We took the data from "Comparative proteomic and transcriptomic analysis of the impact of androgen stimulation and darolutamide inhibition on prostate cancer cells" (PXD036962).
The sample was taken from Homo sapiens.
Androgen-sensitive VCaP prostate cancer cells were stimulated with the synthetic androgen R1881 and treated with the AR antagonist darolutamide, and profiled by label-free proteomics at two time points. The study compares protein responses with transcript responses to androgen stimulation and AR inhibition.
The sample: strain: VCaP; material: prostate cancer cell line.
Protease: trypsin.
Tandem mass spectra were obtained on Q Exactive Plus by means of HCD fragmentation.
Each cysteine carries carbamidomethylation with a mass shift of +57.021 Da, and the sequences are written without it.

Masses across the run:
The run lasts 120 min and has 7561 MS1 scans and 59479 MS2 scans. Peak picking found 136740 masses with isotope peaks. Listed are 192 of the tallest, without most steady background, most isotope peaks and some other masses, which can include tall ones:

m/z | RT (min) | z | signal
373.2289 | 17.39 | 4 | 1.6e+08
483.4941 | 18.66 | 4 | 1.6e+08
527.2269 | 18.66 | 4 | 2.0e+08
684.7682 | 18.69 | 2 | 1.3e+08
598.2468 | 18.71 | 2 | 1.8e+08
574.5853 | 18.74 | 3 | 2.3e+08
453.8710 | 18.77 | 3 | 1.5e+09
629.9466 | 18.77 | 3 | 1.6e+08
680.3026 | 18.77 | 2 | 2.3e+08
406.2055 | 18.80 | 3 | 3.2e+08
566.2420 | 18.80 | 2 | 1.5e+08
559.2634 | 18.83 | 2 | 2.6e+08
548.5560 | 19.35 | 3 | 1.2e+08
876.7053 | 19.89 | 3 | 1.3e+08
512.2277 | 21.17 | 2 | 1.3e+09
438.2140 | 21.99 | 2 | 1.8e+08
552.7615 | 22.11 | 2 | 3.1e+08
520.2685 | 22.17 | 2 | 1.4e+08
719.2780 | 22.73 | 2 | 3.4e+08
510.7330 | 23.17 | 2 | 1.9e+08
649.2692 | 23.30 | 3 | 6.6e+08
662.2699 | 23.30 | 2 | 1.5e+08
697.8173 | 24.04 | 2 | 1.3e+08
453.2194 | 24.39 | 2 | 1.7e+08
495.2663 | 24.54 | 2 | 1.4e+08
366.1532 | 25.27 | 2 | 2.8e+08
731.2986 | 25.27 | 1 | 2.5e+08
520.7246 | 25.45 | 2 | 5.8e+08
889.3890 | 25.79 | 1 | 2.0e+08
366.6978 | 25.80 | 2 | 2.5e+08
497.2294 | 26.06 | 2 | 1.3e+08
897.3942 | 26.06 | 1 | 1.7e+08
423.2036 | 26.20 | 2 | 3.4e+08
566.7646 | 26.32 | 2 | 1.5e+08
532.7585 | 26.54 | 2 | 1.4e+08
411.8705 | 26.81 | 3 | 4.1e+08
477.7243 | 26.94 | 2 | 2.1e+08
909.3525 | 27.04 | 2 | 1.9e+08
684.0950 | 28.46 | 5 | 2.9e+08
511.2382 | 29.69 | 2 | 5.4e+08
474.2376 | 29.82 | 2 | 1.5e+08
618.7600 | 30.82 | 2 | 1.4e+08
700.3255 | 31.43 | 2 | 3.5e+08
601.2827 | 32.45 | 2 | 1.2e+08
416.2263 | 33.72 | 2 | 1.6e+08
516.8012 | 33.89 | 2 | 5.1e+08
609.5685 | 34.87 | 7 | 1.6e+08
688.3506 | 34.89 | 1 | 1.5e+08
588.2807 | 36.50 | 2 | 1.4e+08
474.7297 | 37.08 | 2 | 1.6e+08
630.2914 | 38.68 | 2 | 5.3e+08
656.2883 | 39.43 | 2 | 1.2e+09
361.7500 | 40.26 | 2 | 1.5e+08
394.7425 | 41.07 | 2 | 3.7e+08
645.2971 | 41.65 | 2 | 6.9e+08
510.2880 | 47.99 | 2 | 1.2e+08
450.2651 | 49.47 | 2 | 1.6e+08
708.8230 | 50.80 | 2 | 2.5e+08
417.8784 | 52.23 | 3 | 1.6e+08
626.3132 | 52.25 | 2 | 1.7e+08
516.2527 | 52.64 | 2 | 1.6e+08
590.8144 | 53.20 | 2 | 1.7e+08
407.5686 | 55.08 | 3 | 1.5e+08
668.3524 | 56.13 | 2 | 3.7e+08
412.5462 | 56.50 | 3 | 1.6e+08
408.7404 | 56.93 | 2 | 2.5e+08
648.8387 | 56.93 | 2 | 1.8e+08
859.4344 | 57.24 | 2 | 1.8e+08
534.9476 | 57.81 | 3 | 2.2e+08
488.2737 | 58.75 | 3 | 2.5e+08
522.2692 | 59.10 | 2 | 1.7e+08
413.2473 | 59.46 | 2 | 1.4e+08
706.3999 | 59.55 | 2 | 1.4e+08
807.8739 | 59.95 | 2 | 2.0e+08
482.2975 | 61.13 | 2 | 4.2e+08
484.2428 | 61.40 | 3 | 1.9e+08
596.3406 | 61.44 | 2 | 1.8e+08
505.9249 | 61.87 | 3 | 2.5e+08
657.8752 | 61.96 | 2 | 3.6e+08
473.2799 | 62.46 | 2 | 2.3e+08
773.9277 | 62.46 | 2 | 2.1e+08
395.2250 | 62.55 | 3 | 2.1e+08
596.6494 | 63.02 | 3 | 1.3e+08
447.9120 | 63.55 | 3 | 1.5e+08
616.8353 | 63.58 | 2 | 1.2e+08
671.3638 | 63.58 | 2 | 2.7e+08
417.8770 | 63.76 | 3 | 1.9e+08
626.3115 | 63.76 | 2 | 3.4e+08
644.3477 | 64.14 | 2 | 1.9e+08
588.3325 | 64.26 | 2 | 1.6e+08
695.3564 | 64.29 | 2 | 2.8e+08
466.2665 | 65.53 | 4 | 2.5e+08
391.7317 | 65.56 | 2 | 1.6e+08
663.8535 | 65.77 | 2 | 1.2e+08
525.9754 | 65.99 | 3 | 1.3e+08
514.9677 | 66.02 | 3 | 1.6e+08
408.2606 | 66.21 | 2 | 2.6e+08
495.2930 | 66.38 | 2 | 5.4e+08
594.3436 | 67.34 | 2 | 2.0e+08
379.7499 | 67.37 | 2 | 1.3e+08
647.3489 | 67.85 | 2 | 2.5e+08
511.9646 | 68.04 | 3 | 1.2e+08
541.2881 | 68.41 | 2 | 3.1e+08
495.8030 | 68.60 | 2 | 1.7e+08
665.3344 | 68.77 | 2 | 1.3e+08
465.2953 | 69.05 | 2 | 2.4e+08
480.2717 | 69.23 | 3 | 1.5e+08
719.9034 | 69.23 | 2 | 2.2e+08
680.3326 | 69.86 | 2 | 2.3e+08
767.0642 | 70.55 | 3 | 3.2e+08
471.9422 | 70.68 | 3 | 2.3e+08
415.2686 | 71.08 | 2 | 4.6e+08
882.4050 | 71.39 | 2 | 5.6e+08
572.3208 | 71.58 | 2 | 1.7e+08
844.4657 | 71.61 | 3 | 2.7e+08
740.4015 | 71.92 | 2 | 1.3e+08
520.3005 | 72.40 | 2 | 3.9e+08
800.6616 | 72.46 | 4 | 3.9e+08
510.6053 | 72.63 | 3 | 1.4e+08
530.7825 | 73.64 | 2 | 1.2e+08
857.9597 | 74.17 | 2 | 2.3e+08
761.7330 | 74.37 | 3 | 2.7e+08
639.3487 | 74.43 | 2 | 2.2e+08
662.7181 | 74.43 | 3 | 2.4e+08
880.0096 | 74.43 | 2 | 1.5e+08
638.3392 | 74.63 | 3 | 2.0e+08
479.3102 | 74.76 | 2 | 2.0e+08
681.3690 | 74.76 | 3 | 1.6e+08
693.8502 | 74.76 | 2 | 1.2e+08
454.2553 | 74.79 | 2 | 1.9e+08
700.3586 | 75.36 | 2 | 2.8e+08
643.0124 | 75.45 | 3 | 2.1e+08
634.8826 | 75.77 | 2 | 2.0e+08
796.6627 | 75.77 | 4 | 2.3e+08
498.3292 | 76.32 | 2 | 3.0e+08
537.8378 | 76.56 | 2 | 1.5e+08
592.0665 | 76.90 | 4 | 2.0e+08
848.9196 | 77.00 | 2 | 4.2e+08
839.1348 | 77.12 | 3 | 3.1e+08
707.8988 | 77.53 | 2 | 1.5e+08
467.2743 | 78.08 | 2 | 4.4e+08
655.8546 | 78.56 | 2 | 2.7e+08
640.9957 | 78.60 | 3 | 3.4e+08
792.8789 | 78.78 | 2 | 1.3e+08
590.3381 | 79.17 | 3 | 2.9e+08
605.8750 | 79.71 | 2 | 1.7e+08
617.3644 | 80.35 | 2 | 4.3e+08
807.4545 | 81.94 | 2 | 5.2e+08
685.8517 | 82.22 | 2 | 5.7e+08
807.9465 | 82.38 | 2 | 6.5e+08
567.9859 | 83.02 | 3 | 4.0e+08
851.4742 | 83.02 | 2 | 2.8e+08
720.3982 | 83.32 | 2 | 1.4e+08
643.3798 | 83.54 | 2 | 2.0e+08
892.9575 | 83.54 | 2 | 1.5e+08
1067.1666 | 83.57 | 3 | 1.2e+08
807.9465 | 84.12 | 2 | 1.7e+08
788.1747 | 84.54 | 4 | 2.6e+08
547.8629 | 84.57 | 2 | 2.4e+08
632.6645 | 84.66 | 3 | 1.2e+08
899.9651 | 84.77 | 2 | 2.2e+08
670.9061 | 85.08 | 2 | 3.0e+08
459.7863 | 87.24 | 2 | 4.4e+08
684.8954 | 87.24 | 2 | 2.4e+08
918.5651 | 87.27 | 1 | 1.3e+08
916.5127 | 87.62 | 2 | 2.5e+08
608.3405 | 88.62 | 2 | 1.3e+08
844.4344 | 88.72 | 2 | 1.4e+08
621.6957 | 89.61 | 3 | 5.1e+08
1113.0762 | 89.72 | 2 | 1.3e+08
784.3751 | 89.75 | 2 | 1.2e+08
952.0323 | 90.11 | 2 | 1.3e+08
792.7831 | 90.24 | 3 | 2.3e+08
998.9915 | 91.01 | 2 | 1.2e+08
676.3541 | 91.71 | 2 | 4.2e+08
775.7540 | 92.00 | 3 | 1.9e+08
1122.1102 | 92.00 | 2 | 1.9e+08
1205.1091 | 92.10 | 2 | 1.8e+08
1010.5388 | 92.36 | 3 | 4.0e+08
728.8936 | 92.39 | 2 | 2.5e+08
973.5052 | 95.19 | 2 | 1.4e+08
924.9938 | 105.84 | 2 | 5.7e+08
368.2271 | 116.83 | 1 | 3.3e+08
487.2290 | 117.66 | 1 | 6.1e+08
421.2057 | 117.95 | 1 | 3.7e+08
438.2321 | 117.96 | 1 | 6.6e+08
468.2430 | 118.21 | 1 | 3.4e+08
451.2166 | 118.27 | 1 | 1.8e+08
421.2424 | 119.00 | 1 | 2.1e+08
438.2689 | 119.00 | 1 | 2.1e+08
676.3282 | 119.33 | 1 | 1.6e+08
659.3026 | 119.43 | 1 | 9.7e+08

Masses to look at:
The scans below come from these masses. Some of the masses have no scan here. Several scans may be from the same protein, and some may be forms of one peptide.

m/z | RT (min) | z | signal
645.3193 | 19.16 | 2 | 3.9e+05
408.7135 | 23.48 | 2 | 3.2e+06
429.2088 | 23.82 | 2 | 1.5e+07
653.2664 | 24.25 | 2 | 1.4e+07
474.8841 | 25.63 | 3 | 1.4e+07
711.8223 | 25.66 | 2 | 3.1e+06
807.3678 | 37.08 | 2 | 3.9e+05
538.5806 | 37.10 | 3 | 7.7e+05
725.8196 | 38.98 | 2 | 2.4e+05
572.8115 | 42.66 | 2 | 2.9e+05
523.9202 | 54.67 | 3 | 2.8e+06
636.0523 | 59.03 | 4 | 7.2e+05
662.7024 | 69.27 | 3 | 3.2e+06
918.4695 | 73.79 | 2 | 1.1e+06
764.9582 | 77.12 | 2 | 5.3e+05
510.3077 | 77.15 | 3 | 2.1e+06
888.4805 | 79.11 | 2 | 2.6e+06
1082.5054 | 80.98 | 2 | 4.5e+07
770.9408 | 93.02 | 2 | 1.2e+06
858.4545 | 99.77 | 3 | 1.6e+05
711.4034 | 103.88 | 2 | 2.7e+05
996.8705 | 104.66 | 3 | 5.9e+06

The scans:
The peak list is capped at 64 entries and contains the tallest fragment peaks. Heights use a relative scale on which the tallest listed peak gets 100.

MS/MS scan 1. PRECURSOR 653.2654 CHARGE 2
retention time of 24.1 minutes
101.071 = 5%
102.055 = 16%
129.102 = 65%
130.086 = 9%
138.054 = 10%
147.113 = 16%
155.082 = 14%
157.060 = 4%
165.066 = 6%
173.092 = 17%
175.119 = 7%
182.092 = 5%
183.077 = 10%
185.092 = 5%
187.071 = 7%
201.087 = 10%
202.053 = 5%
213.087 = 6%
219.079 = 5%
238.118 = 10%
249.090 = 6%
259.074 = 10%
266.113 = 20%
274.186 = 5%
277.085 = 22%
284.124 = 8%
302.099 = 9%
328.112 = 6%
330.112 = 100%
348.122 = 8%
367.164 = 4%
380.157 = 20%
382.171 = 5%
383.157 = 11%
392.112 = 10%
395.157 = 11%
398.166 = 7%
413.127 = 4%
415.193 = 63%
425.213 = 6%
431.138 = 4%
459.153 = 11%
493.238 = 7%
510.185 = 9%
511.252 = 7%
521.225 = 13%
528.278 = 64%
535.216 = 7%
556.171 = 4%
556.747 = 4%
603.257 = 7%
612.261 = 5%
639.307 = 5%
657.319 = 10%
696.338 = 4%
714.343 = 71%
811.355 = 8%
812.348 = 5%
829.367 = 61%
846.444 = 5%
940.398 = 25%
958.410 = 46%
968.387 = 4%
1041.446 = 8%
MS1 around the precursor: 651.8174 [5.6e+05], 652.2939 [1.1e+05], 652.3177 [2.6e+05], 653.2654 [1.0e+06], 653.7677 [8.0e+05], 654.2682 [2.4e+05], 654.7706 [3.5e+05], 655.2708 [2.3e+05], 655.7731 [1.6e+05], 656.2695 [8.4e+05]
Fragment assignments: 147.113 is y1; 415.193 is y4; 528.278 is y5; 657.319 is y6; 714.343 is y7; 829.367 is y8; 958.410 is y9; 201.087 is b2; 348.122 is b3; 129.102 is y1-H2O; 130.086 is y1-NH3; 398.166 is y4-NH3; 511.252 is y5-NH3; 639.307 is y6-H2O; 811.355 is y8-H2O; 812.348 is y8-NH3; 940.398 is y9-H2O; 1041.446 is y10-CH4SO; 183.077 is b2-H2O; 284.124 is b3-CH4SO; 330.112 is b3-H2O; 459.153 is b4-H2O; 102.055 is a1; 173.092 is a2; 187.071 is internal-GE; 219.079 is internal-AM[Oxidation]; 249.090 is internal-M[Oxidation]E-CO; 259.074 is internal-M[Oxidation]E-H2O; 277.085 is internal-M[Oxidation]E; 302.099 is internal-EDG; 382.171 is internal-ID[Dehydrated]GN; 392.112 is internal-M[Oxidation]ED; 431.138 is internal-EDGE
Suggested sequence: EAM[Oxidation]EDGEID[Dehydrated]GNK - 85%

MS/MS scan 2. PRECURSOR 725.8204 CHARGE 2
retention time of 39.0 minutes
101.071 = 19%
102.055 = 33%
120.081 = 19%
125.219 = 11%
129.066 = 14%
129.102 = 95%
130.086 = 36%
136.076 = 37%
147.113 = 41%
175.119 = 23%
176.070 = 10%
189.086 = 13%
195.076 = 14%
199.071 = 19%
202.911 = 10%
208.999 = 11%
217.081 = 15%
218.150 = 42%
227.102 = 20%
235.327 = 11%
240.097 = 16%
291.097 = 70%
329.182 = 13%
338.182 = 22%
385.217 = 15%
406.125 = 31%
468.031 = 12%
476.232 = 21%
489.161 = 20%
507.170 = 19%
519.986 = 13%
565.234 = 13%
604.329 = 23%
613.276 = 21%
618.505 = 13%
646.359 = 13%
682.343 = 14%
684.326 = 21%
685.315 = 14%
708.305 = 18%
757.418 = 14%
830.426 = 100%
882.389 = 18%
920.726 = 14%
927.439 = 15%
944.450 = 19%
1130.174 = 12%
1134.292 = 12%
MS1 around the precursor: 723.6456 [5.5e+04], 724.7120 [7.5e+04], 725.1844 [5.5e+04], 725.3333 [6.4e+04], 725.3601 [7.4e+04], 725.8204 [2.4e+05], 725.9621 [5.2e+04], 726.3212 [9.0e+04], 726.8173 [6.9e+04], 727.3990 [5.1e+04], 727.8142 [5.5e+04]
Fragment assignments: 147.113 is y1; 218.150 is y2; 476.232 is y4; 604.329 is y5; 830.426 is y7; 176.070 is b1; 291.097 is b2; 406.125 is b3; 507.170 is b4; 129.102 is y1-H2O; 130.086 is y1-NH3; 329.182 is y3-H2O; 927.439 is y8-NH3; 489.161 is b4-H2O; 189.086 is internal-DT-CO; 199.071 is internal-DT-H2O; 217.081 is internal-DT; 227.102 is internal-PE; 102.055 is Imm-E; 120.081 is Imm-F
Suggested sequence: [Formyl]-FDDTNPEKEEAK - 90%

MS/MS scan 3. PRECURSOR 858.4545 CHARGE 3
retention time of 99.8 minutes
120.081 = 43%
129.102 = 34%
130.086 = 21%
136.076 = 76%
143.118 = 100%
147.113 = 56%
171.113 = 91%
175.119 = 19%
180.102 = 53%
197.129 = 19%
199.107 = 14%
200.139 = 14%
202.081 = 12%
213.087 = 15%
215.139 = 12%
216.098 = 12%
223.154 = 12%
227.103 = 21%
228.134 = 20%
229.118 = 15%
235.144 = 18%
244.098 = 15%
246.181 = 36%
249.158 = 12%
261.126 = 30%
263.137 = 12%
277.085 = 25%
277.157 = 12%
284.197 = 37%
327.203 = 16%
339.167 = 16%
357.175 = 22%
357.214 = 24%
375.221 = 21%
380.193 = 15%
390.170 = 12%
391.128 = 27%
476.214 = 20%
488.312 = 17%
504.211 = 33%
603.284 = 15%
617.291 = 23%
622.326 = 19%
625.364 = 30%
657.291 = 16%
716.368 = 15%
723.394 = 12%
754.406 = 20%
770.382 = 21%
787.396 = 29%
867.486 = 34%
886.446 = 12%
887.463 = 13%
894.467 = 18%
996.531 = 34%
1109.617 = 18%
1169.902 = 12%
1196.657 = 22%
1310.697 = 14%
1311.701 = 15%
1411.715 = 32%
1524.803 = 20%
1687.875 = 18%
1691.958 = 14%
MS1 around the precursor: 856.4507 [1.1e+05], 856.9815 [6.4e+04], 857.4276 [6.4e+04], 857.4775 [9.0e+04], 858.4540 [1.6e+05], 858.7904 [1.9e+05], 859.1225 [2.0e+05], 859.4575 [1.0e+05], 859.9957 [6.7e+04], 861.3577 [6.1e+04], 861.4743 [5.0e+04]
Fragment assignments: 147.113 is y1; 246.181 is y2; 375.221 is y3; 488.312 is y4; 625.364 is y5; 754.406 is y6; 867.486 is y7; 996.531 is y8; 1109.617 is y9; 1196.657 is y10; 1310.697 is y11; 1411.715 is y12; 1524.803 is y13; 1687.875 is y14; 171.113 is b2; 284.197 is b3; 787.396 is b7; 129.102 is y1-H2O; 130.086 is y1-NH3; 357.214 is y3-H2O; 657.291 is b6-NH3; 770.382 is b7-NH3; 143.118 is a2; 197.129 is internal-LT-H2O; 200.139 is internal-NI-CO; 202.081 is internal-NS; 215.139 is internal-LT; 216.098 is internal-TN; 228.134 is internal-NI; 229.118 is internal-EV; 235.144 is internal-VY-CO; 261.126 is internal-LM[Oxidation]; 263.137 is internal-VY; 277.085 is internal-M[Oxidation]E; 327.203 is internal-NIV; 339.167 is internal-ENI-H2O; 357.175 is internal-ENI; 380.193 is internal-LEH; 390.170 is internal-LM[Oxidation]E; 391.128 is internal-M[Oxidation]EN; 504.211 is internal-LM[Oxidation]EN; 136.076 is Imm-Y; 1311.701 is y11 M+1
Suggested sequence: AVLM[Oxidation]ENIVYLTNSLELEHIEVK - 99%

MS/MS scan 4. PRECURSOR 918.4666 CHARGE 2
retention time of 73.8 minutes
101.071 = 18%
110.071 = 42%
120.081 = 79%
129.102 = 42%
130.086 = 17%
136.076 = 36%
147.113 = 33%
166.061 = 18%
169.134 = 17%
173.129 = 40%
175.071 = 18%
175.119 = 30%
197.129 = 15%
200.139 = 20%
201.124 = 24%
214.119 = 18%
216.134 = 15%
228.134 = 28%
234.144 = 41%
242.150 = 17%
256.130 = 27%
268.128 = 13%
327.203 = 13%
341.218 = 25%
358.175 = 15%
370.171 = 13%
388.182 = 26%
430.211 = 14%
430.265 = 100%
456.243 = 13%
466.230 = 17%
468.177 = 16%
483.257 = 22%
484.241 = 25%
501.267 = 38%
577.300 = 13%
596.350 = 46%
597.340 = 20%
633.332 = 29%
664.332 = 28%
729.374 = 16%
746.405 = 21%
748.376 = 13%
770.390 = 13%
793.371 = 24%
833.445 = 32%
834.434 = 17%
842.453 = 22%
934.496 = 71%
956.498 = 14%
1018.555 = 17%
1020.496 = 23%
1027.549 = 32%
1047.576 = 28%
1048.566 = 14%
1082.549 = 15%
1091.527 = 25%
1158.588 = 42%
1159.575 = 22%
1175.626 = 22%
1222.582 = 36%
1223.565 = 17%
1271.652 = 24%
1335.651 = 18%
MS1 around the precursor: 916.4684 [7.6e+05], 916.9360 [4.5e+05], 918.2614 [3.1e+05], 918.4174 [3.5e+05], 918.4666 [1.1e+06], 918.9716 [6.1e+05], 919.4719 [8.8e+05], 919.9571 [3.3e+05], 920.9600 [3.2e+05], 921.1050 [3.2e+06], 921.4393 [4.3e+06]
Fragment assignments: 147.113 is y1; 234.144 is y2; 430.265 is y4; 577.300 is y5; 664.332 is y6; 793.371 is y7; 1020.496 is y9; 1091.527 is y10; 1222.582 is y11; 1335.651 is y12; 175.071 is b2; 388.182 is b4; 501.267 is b5; 129.102 is y1-H2O; 130.086 is y1-NH3; 216.134 is y2-H2O; 729.374 is y7-CH4SO; 956.498 is y9-CH4SO; 1158.588 is y11-CH4SO; 256.130 is b3-H2O; 370.171 is b4-H2O; 483.257 is b5-H2O; 484.241 is b5-NH3; 327.203 is internal-VNL; 341.218 is internal-NLL; 430.211 is internal-LMAN
Suggested sequence: SSVNLLMANLESM[Oxidation]PVSK - 99%

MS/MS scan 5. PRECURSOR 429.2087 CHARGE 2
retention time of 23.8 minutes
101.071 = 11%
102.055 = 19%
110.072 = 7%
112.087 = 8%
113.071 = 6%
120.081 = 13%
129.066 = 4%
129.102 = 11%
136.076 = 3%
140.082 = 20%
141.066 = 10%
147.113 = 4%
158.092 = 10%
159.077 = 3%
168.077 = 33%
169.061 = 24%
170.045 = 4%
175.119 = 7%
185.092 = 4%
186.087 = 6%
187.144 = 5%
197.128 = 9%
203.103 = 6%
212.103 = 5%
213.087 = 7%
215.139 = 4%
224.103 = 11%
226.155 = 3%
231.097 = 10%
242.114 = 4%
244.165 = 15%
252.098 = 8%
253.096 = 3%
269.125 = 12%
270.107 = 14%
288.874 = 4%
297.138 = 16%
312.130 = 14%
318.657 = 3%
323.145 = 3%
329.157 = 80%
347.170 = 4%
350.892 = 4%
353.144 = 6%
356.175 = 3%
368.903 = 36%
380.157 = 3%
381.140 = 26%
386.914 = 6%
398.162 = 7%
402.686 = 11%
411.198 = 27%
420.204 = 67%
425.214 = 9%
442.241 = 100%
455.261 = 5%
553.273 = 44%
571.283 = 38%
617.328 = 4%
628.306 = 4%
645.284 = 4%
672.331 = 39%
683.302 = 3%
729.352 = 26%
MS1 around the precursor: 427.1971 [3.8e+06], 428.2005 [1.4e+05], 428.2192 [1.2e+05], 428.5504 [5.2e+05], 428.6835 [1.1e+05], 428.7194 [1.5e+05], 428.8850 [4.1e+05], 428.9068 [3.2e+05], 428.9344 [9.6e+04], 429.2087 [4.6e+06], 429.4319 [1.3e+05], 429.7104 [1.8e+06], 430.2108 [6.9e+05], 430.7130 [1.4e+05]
Fragment assignments: 175.119 is y1; 329.157 is y3; 442.241 is y4; 571.283 is y5; 672.331 is y6; 729.352 is y7; 186.087 is b2; 683.302 is b7; 312.130 is y3-NH3; 425.214 is y4-NH3; 553.273 is y5-H2O; 356.175 is y7-H2O 2+; 168.077 is b2-H2O; 169.061 is b2-NH3; 269.125 is b3-H2O; 270.107 is b3-NH3; 101.071 is a1; 158.092 is a2; 420.204 is p-H2O 2+; 141.066 is internal-GT-H2O; 159.077 is internal-GT; 203.103 is internal-TE-CO; 213.087 is internal-TE-H2O; 231.097 is internal-TE; 102.055 is Imm-E; 112.087 is Imm-R-NH3
Suggested sequence: QGTEID[Dehydrated]GR - 90%

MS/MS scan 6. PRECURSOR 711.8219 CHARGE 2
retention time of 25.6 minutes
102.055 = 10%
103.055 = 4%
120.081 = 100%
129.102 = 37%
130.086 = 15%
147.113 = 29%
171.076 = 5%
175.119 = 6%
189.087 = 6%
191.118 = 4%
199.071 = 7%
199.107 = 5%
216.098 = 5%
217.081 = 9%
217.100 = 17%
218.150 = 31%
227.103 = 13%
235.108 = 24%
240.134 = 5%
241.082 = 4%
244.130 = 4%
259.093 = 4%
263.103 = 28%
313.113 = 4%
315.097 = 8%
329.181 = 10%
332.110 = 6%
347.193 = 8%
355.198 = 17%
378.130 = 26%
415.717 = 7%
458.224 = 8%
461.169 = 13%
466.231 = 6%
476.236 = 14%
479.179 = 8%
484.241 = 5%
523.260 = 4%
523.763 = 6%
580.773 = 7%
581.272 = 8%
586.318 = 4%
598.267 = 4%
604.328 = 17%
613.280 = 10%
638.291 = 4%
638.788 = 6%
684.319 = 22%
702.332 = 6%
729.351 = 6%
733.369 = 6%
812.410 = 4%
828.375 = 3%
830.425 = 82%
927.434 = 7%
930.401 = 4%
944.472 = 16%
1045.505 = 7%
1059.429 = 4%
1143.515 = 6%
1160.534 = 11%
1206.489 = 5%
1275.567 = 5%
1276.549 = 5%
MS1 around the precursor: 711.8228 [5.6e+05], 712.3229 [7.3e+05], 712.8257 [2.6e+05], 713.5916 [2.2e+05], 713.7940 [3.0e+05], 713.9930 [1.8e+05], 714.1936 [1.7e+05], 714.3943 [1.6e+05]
Relative to scan 2, the neutral mass is about 28.00 Da lighter. Shared peaks include scan 2's y1, y2, y4, y5 and y7. Moved by the same mass: that scan's b2 to 263.103, b3 to 378.130, b4 to 479.179.
Fragment assignments: 147.113 is y1; 218.150 is y2; 347.193 is y3; 476.236 is y4; 604.328 is y5; 733.369 is y6; 830.425 is y7; 415.717 is y7 2+; 944.472 is y8; 1045.505 is y9; 523.260 is y9 2+; 1160.534 is y10; 580.773 is y10 2+; 1275.567 is y11; 638.291 is y11 2+; 263.103 is b2; 378.130 is b3; 479.179 is b4; 1276.549 is b11; 129.102 is y1-H2O; 130.086 is y1-NH3; 329.181 is y3-H2O; 458.224 is y4-H2O; 586.318 is y5-H2O; 812.410 is y7-H2O; 927.434 is y8-NH3; 1143.515 is y10-NH3; 461.169 is b4-H2O; 1059.429 is b9-NH3; 235.108 is a2; 189.087 is internal-DT-CO; 199.071 is internal-DT-H2O; 199.107 is internal-PE-CO; 216.098 is internal-TN; 217.081 is internal-DT; 227.103 is internal-PE; 241.082 is internal-EE-H2O; 259.093 is internal-EE; 332.110 is internal-DDT; 355.198 is internal-PEK; 484.241 is internal-PEKE; 613.280 is internal-PEKEE; 684.319 is internal-PEKEEA; 102.055 is Imm-E; 120.081 is Imm-F; 581.272 is y10 2+ M+1; 638.788 is y11 2+ M+1
Suggested sequence: FDDTNPEKEEAK - 99%

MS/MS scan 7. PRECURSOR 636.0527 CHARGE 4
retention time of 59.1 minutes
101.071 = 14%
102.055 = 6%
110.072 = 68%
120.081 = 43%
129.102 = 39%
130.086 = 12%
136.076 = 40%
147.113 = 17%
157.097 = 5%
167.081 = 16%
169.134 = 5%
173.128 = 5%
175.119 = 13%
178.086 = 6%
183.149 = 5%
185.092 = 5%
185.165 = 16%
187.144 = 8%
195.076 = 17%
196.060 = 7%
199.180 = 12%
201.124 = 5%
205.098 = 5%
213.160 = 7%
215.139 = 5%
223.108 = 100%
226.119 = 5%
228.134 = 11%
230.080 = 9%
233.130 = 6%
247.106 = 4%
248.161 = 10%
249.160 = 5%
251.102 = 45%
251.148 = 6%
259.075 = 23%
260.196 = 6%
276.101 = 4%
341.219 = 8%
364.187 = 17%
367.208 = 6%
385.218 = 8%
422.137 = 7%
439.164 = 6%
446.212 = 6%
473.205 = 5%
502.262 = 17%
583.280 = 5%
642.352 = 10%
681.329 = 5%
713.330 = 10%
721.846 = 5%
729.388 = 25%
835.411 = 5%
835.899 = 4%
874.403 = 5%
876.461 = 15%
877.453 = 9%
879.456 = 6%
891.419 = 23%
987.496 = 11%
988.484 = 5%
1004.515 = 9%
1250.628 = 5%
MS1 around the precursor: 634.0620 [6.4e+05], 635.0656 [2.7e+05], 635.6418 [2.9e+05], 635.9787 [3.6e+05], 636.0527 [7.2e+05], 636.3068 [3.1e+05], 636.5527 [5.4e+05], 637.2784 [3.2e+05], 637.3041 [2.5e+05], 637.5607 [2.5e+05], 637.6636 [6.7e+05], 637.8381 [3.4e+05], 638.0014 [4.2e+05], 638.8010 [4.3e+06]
Fragment assignments: 147.113 is y1; 502.262 is y5; 891.419 is y8; 446.212 is y8 2+; 583.280 is y10 2+; 835.411 is y14 2+; 874.403 is b14 2+; 129.102 is y1-H2O; 130.086 is y1-NH3; 259.075 is b2-H2O; 473.205 is b4-H2O; 102.055 is a1; 110.072 is Imm-H; 136.076 is Imm-Y
Suggested sequence: EM[Oxidation]ITMLHYDLLHHPYEPSGNK - 90%

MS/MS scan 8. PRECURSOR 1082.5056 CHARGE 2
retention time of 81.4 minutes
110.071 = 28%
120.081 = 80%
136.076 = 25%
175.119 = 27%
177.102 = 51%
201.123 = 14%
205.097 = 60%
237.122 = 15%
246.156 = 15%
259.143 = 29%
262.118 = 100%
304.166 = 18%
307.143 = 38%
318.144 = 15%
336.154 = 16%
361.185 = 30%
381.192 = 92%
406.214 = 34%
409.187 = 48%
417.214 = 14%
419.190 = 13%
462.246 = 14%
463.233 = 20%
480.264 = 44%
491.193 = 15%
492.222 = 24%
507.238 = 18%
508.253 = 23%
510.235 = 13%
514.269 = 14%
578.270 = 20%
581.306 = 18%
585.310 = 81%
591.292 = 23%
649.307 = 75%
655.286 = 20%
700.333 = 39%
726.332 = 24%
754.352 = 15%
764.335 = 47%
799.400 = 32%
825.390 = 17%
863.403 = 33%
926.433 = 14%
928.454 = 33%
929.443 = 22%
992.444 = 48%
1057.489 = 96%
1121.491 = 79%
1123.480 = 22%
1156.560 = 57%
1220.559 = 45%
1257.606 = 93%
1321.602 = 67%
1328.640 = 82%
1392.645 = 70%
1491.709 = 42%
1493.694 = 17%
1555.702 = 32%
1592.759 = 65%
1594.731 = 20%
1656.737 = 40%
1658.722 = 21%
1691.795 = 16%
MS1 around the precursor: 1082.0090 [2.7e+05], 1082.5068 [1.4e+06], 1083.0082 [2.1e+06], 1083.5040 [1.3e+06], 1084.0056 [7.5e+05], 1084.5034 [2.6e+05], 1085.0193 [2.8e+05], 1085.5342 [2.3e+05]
Fragment assignments: none
Suggested sequence: none found

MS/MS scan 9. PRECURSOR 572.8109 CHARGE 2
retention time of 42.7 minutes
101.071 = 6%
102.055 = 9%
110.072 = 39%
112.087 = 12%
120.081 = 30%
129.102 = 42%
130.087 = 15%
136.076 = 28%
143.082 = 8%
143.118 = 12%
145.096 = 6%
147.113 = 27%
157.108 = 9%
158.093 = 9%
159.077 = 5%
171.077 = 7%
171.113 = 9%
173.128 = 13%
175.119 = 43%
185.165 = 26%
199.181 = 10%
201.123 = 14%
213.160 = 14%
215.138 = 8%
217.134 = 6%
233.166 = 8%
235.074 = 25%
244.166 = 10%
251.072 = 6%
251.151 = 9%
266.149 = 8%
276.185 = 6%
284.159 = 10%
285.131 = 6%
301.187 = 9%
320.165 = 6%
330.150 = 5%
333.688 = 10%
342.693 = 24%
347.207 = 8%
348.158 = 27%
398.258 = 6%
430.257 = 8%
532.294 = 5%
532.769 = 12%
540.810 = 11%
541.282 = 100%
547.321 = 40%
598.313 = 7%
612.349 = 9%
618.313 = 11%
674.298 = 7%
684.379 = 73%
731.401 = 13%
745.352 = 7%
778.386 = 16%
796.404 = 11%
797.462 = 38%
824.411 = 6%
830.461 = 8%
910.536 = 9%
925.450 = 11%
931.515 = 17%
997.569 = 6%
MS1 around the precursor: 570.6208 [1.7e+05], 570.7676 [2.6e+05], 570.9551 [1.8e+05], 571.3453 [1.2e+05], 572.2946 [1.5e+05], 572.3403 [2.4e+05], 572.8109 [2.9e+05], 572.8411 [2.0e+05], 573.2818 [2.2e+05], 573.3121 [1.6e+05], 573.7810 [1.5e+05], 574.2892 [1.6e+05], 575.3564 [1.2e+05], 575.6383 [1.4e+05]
Fragment assignments: 175.119 is y1; 347.207 is y3; 547.321 is y5; 684.379 is y6; 342.693 is y6 2+; 797.462 is y7; 910.536 is y8; 997.569 is y9; 235.074 is b2; 348.158 is b3; 157.108 is y1-H2O; 158.093 is y1-NH3; 333.688 is y6-H2O 2+; 171.077 is b2-CH4SO; 284.159 is b3-CH4SO; 330.150 is b3-H2O; 320.165 is a3; 540.810 is p-CH4SO 2+; 110.072 is Imm-H; 112.087 is Imm-R-NH3
Suggested sequence: M[Oxidation]SLIHSIATR - 99%

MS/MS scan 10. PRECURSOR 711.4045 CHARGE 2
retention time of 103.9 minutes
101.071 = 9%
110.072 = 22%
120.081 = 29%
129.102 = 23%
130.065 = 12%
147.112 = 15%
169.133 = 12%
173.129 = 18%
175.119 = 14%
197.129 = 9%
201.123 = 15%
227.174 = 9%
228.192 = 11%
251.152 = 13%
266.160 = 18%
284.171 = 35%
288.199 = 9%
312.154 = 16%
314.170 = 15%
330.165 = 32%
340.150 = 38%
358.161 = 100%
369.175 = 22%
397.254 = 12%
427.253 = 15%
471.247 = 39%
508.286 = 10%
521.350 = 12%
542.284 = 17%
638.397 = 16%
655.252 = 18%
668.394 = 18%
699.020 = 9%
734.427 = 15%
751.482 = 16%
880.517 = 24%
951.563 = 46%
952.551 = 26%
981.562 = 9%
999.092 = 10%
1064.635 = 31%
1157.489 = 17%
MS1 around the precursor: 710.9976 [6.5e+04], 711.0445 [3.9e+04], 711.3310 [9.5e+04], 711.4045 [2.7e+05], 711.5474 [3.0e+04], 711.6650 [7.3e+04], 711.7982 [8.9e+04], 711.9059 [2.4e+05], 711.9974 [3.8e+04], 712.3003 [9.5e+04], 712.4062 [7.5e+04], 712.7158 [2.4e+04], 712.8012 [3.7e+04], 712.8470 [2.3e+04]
Fragment assignments: 147.112 is y1; 284.171 is y2; 397.254 is y3; 638.397 is y5; 751.482 is y6; 880.517 is y7; 951.563 is y8; 1064.635 is y9; 358.161 is b3; 471.247 is b4; 542.284 is b5; 129.102 is y1-H2O; 266.160 is y2-H2O; 508.286 is y4-NH3; 340.150 is b3-H2O; 330.165 is a3; 227.174 is internal-IL; 251.152 is internal-IH; 314.170 is internal-LAE; 427.253 is internal-ILAE; 101.071 is Imm-Q; 110.072 is Imm-H
Suggested sequence: [Formyl]-DTILAELLQIHK - 90%

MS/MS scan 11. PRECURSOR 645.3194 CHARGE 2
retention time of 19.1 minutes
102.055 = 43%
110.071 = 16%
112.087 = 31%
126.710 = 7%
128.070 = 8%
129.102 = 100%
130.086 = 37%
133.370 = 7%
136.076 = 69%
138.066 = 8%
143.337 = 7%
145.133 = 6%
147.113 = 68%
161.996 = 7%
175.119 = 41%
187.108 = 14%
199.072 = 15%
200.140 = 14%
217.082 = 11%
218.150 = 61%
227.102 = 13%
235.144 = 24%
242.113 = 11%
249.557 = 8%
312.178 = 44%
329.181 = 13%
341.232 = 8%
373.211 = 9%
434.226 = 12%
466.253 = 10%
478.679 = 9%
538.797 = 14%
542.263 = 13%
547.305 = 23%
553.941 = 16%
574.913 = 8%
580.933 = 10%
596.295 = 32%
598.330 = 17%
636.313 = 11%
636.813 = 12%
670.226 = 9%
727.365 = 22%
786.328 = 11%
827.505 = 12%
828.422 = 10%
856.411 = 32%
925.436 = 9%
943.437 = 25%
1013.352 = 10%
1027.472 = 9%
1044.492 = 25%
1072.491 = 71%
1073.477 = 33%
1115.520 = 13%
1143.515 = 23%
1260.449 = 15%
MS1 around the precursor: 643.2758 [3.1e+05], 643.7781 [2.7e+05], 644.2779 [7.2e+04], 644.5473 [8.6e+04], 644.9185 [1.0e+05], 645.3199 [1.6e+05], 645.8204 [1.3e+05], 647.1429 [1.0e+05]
Fragment assignments: 147.113 is y1; 218.150 is y2; 434.226 is y4; 341.232 is b3; 598.330 is b5; 727.365 is b6; 856.411 is b7; 943.437 is b8; 1072.491 is b9; 1143.515 is b10; 129.102 is y1-H2O; 130.086 is y1-NH3; 200.140 is y2-H2O; 329.181 is y3-H2O; 1115.520 is y10-H2O; 925.436 is b8-H2O; 828.422 is a7; 1044.492 is a9; 636.313 is p-H2O 2+; 636.813 is p-NH3 2+; 102.055 is Imm-E; 112.087 is Imm-R-NH3
Suggested sequence: RLAQEEESEAK - 99%

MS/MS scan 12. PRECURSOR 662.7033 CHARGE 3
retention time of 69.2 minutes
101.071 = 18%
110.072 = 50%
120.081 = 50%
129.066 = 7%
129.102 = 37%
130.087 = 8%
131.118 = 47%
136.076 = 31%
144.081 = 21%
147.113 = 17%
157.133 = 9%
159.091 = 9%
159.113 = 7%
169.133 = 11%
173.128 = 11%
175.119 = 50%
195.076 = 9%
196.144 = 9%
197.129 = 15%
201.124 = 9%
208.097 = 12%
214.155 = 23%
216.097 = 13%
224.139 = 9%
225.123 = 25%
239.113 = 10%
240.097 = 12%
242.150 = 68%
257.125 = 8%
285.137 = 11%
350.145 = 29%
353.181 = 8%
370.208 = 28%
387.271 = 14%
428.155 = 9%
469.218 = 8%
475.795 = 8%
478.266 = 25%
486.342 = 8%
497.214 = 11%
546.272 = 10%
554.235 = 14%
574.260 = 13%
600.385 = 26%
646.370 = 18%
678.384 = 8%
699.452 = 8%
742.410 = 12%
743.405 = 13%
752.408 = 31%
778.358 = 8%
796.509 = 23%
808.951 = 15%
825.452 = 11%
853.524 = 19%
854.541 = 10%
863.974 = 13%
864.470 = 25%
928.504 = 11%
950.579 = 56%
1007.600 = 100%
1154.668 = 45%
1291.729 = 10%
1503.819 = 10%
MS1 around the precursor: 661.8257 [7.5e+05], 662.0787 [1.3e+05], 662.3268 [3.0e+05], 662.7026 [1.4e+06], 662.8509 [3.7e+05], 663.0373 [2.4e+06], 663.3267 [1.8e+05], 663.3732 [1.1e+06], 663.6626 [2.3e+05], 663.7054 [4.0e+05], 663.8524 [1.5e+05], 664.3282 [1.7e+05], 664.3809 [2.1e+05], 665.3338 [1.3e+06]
Fragment assignments: 175.119 is y1; 387.271 is y3; 486.342 is y4; 600.385 is y5; 699.452 is y6; 796.509 is y7; 853.524 is y8; 950.579 is y9; 475.795 is y9 2+; 1007.600 is y10; 1154.668 is y11; 1291.729 is y12; 646.370 is y12 2+; 1503.819 is y14; 752.408 is y14 2+; 808.951 is y15 2+; 242.150 is b2; 370.208 is b3; 743.405 is y14-H2O 2+; 863.974 is y16-H2O 2+; 864.470 is y16-NH3 2+; 928.504 is y17-NH3 2+; 224.139 is b2-H2O; 225.123 is b2-NH3; 353.181 is b3-NH3; 214.155 is a2; 169.133 is internal-PV-CO; 197.129 is internal-PV; 257.125 is internal-QQ; 285.137 is internal-HF; 350.145 is internal-PDH; 497.214 is internal-PDHF; 554.235 is internal-PDHFG; 101.071 is Imm-Q; 110.072 is Imm-H; 120.081 is Imm-F
Suggested sequence: IQQLPDHFGPGPVNVVLR - 99%

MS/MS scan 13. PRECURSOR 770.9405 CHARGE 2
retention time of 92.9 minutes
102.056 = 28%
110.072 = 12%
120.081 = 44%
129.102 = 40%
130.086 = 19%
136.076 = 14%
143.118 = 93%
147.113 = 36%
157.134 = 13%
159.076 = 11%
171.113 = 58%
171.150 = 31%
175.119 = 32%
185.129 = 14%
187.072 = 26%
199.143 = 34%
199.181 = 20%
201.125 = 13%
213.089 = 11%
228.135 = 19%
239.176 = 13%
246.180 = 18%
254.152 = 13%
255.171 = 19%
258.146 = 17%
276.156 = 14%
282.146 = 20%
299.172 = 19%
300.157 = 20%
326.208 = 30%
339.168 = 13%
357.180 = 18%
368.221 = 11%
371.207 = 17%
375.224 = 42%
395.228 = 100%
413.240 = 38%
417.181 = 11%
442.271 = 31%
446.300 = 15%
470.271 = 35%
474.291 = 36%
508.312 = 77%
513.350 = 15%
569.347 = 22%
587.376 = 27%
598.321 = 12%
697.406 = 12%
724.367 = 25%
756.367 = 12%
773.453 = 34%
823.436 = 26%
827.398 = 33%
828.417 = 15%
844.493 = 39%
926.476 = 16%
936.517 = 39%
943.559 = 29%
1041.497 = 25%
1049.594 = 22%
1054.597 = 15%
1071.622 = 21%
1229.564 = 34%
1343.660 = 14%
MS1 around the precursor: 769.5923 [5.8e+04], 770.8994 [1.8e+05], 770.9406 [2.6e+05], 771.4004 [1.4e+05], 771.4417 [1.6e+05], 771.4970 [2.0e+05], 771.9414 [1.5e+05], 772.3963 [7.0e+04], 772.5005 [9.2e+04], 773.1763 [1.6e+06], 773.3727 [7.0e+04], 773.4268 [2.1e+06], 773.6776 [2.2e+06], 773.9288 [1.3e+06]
Fragment assignments: 147.113 is y1; 276.156 is y2; 375.224 is y3; 474.291 is y4; 587.376 is y5; 773.453 is y6; 844.493 is y7; 943.559 is y8; 1071.622 is y9; 171.113 is b2; 300.157 is b3; 357.180 is b4; 598.321 is b6; 129.102 is y1-H2O; 130.086 is y1-NH3; 258.146 is y2-H2O; 1054.597 is y9-NH3; 282.146 is b3-H2O; 339.168 is b4-H2O; 143.118 is a2; 299.172 is internal-GLQ; 371.207 is internal-AWL; 413.240 is internal-LEGL; 102.056 is Imm-E
Suggested sequence: GLEGLQVAWLVVEK - 99%

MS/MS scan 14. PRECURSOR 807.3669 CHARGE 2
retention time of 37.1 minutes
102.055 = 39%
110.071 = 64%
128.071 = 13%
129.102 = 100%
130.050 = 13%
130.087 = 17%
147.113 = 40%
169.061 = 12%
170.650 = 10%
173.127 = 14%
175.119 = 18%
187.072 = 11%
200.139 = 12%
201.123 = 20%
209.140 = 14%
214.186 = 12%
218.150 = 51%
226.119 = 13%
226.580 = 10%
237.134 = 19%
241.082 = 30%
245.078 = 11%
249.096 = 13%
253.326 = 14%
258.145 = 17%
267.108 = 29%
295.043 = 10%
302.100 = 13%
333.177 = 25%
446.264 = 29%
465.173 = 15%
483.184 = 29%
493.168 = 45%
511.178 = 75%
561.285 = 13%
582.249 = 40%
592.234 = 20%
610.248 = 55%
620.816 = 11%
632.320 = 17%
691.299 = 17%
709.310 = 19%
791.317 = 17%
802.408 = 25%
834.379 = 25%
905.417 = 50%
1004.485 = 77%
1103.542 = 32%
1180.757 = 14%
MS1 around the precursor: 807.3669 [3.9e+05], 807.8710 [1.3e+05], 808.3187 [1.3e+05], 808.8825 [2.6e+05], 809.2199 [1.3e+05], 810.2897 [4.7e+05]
Fragment assignments: 147.113 is y1; 218.150 is y2; 333.177 is y3; 446.264 is y4; 561.285 is y5; 632.320 is y6; 834.379 is y8; 905.417 is y9; 1004.485 is y10; 1103.542 is y11; 620.816 is y12 2+; 245.078 is b2; 511.178 is b4; 610.248 is b5; 709.310 is b6; 129.102 is y1-H2O; 130.087 is y1-NH3; 200.139 is y2-H2O; 201.123 is y2-NH3; 493.168 is b4-H2O; 592.234 is b5-H2O; 691.299 is b6-H2O; 102.055 is a1; 483.184 is a4; 582.249 is a5; 187.072 is internal-DA; 209.140 is internal-HV-CO; 237.134 is internal-HV; 249.096 is internal-EH-H2O; 258.145 is internal-VAS; 267.108 is internal-EH; 302.100 is internal-DAD; 110.071 is Imm-H
Suggested sequence: EDEHVVASDADLDAK - 99%

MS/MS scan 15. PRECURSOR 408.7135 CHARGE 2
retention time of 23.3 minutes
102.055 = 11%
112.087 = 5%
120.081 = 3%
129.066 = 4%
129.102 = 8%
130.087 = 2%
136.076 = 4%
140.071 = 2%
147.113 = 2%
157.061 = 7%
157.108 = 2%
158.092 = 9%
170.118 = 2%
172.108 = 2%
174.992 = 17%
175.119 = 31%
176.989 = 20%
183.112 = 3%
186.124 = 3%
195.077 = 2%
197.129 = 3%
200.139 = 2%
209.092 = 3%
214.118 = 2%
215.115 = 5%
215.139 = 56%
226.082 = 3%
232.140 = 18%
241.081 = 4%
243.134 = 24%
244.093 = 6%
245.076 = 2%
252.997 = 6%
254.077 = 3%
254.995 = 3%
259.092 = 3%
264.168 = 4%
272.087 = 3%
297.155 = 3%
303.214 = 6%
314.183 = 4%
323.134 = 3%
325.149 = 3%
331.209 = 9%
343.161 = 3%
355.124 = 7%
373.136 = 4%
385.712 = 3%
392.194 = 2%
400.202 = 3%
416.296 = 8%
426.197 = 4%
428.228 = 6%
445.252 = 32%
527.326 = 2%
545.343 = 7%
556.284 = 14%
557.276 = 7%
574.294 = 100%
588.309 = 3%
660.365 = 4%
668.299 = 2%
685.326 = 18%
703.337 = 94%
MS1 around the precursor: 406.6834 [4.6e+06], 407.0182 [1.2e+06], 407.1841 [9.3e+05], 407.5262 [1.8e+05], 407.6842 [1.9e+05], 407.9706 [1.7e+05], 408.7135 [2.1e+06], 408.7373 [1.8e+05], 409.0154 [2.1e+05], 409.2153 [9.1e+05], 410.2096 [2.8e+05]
Fragment assignments: 175.119 is y1; 232.140 is y2; 331.209 is y3; 445.252 is y4; 574.294 is y5; 703.337 is y6; 243.134 is b2; 157.108 is y1-H2O; 158.092 is y1-NH3; 215.115 is y2-NH3; 314.183 is y3-NH3; 428.228 is y4-NH3; 556.284 is y5-H2O; 685.326 is y6-H2O; 215.139 is a2; 400.202 is p-NH3 2+; 186.124 is internal-NV-CO; 214.118 is internal-NV; 226.082 is internal-EN-H2O; 241.081 is internal-EE-H2O; 244.093 is internal-EN; 259.092 is internal-EE; 325.149 is internal-ENV-H2O; 343.161 is internal-ENV; 355.124 is internal-EEN-H2O; 373.136 is internal-EEN; 102.055 is Imm-E; 112.087 is Imm-R-NH3
Suggested sequence: IEENVGR - 99%

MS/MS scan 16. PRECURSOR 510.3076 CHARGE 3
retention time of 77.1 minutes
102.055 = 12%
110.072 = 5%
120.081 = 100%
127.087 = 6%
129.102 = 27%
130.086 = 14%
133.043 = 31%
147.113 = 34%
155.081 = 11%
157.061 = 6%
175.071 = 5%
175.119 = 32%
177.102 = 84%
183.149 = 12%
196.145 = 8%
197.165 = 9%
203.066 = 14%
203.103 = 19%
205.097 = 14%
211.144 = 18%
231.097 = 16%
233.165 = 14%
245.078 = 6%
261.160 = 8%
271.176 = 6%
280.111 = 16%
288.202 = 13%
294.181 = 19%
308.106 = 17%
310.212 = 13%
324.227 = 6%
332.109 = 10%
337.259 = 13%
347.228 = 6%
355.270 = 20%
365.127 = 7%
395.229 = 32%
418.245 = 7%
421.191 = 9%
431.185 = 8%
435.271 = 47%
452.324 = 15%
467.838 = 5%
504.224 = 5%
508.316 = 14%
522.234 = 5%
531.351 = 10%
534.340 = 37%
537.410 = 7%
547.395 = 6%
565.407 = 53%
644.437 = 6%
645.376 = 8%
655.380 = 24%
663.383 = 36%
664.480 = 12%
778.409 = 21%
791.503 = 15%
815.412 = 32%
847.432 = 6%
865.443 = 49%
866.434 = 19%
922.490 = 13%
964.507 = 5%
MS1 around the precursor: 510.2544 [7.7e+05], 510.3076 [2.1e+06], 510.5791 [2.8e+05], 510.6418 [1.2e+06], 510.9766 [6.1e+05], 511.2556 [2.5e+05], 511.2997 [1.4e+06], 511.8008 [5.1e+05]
Fragment assignments: 175.119 is y1; 288.202 is y2; 435.271 is y3; 534.340 is y4; 663.383 is y5; 778.409 is y6; 865.443 is y7; 964.507 is y8; 355.270 is b3; 452.324 is b4; 565.407 is b5; 664.480 is b6; 271.176 is y2-NH3; 418.245 is y3-NH3; 645.376 is y5-H2O; 847.432 is y7-H2O; 337.259 is b3-H2O; 547.395 is b5-H2O; 324.227 is b6-NH3 2+; 537.410 is a5; 175.071 is internal-SD-CO; 183.149 is internal-LP-CO; 203.066 is internal-SD; 211.144 is internal-LP; 233.165 is internal-FI-CO; 245.078 is internal-DE; 261.160 is internal-FI; 310.212 is internal-PLV; 332.109 is internal-SDE; 102.055 is Imm-E; 120.081 is Imm-F
Suggested sequence: KLLPLVSDEVFIR - 99%

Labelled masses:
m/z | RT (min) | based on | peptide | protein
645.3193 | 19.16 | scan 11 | RLAQEEESEAK | PES1
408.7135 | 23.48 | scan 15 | IEENVGR | a variant or close relative of CADPS
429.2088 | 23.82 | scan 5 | QGTEID[Dehydrated]GR | NCL
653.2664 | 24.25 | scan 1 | EAM[Oxidation]EDGEID[Dehydrated]GNK | NCL
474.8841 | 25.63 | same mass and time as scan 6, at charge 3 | FDDTNPEKEEAK | QARS1
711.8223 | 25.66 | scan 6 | FDDTNPEKEEAK | QARS1
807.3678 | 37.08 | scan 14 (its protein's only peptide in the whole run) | EDEHVVASDADLDAK | ICA1 (rests on one peptide)
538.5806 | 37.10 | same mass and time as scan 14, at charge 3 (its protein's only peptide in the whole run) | EDEHVVASDADLDAK | ICA1 (rests on one peptide)
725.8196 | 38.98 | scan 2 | [Formyl]-FDDTNPEKEEAK | QARS1
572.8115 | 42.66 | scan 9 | M[Oxidation]SLIHSIATR | MED23
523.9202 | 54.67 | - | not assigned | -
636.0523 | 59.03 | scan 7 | EM[Oxidation]ITMLHYDLLHHPYEPSGNK | CDC5L
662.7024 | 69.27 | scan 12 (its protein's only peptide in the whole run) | IQQLPDHFGPGPVNVVLR | SCML2 (rests on one peptide)
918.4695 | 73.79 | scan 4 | SSVNLLMANLESM[Oxidation]PVSK | CADPS
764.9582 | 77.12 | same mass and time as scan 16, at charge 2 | KLLPLVSDEVFIR | PYGB
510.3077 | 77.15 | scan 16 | KLLPLVSDEVFIR | PYGB
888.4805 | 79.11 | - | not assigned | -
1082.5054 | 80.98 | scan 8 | not assigned | -
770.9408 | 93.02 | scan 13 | GLEGLQVAWLVVEK | MAP3K20 (or a close relative)
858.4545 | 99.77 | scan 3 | AVLM[Oxidation]ENIVYLTNSLELEHIEVK | LARS1
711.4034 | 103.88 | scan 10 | [Formyl]-DTILAELLQIHK | ATRX
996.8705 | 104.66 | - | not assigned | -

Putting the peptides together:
- Scans 1 and 5: 2 peptides of Nucleolin (NCL, P19338). These scans cover residues 450-457 and 628-639 of its 710 residues.
- Scans 4 and 15: 2 peptides of Calcium-dependent secretion activator 1 (CADPS, Q9ULU8) or of its close relatives.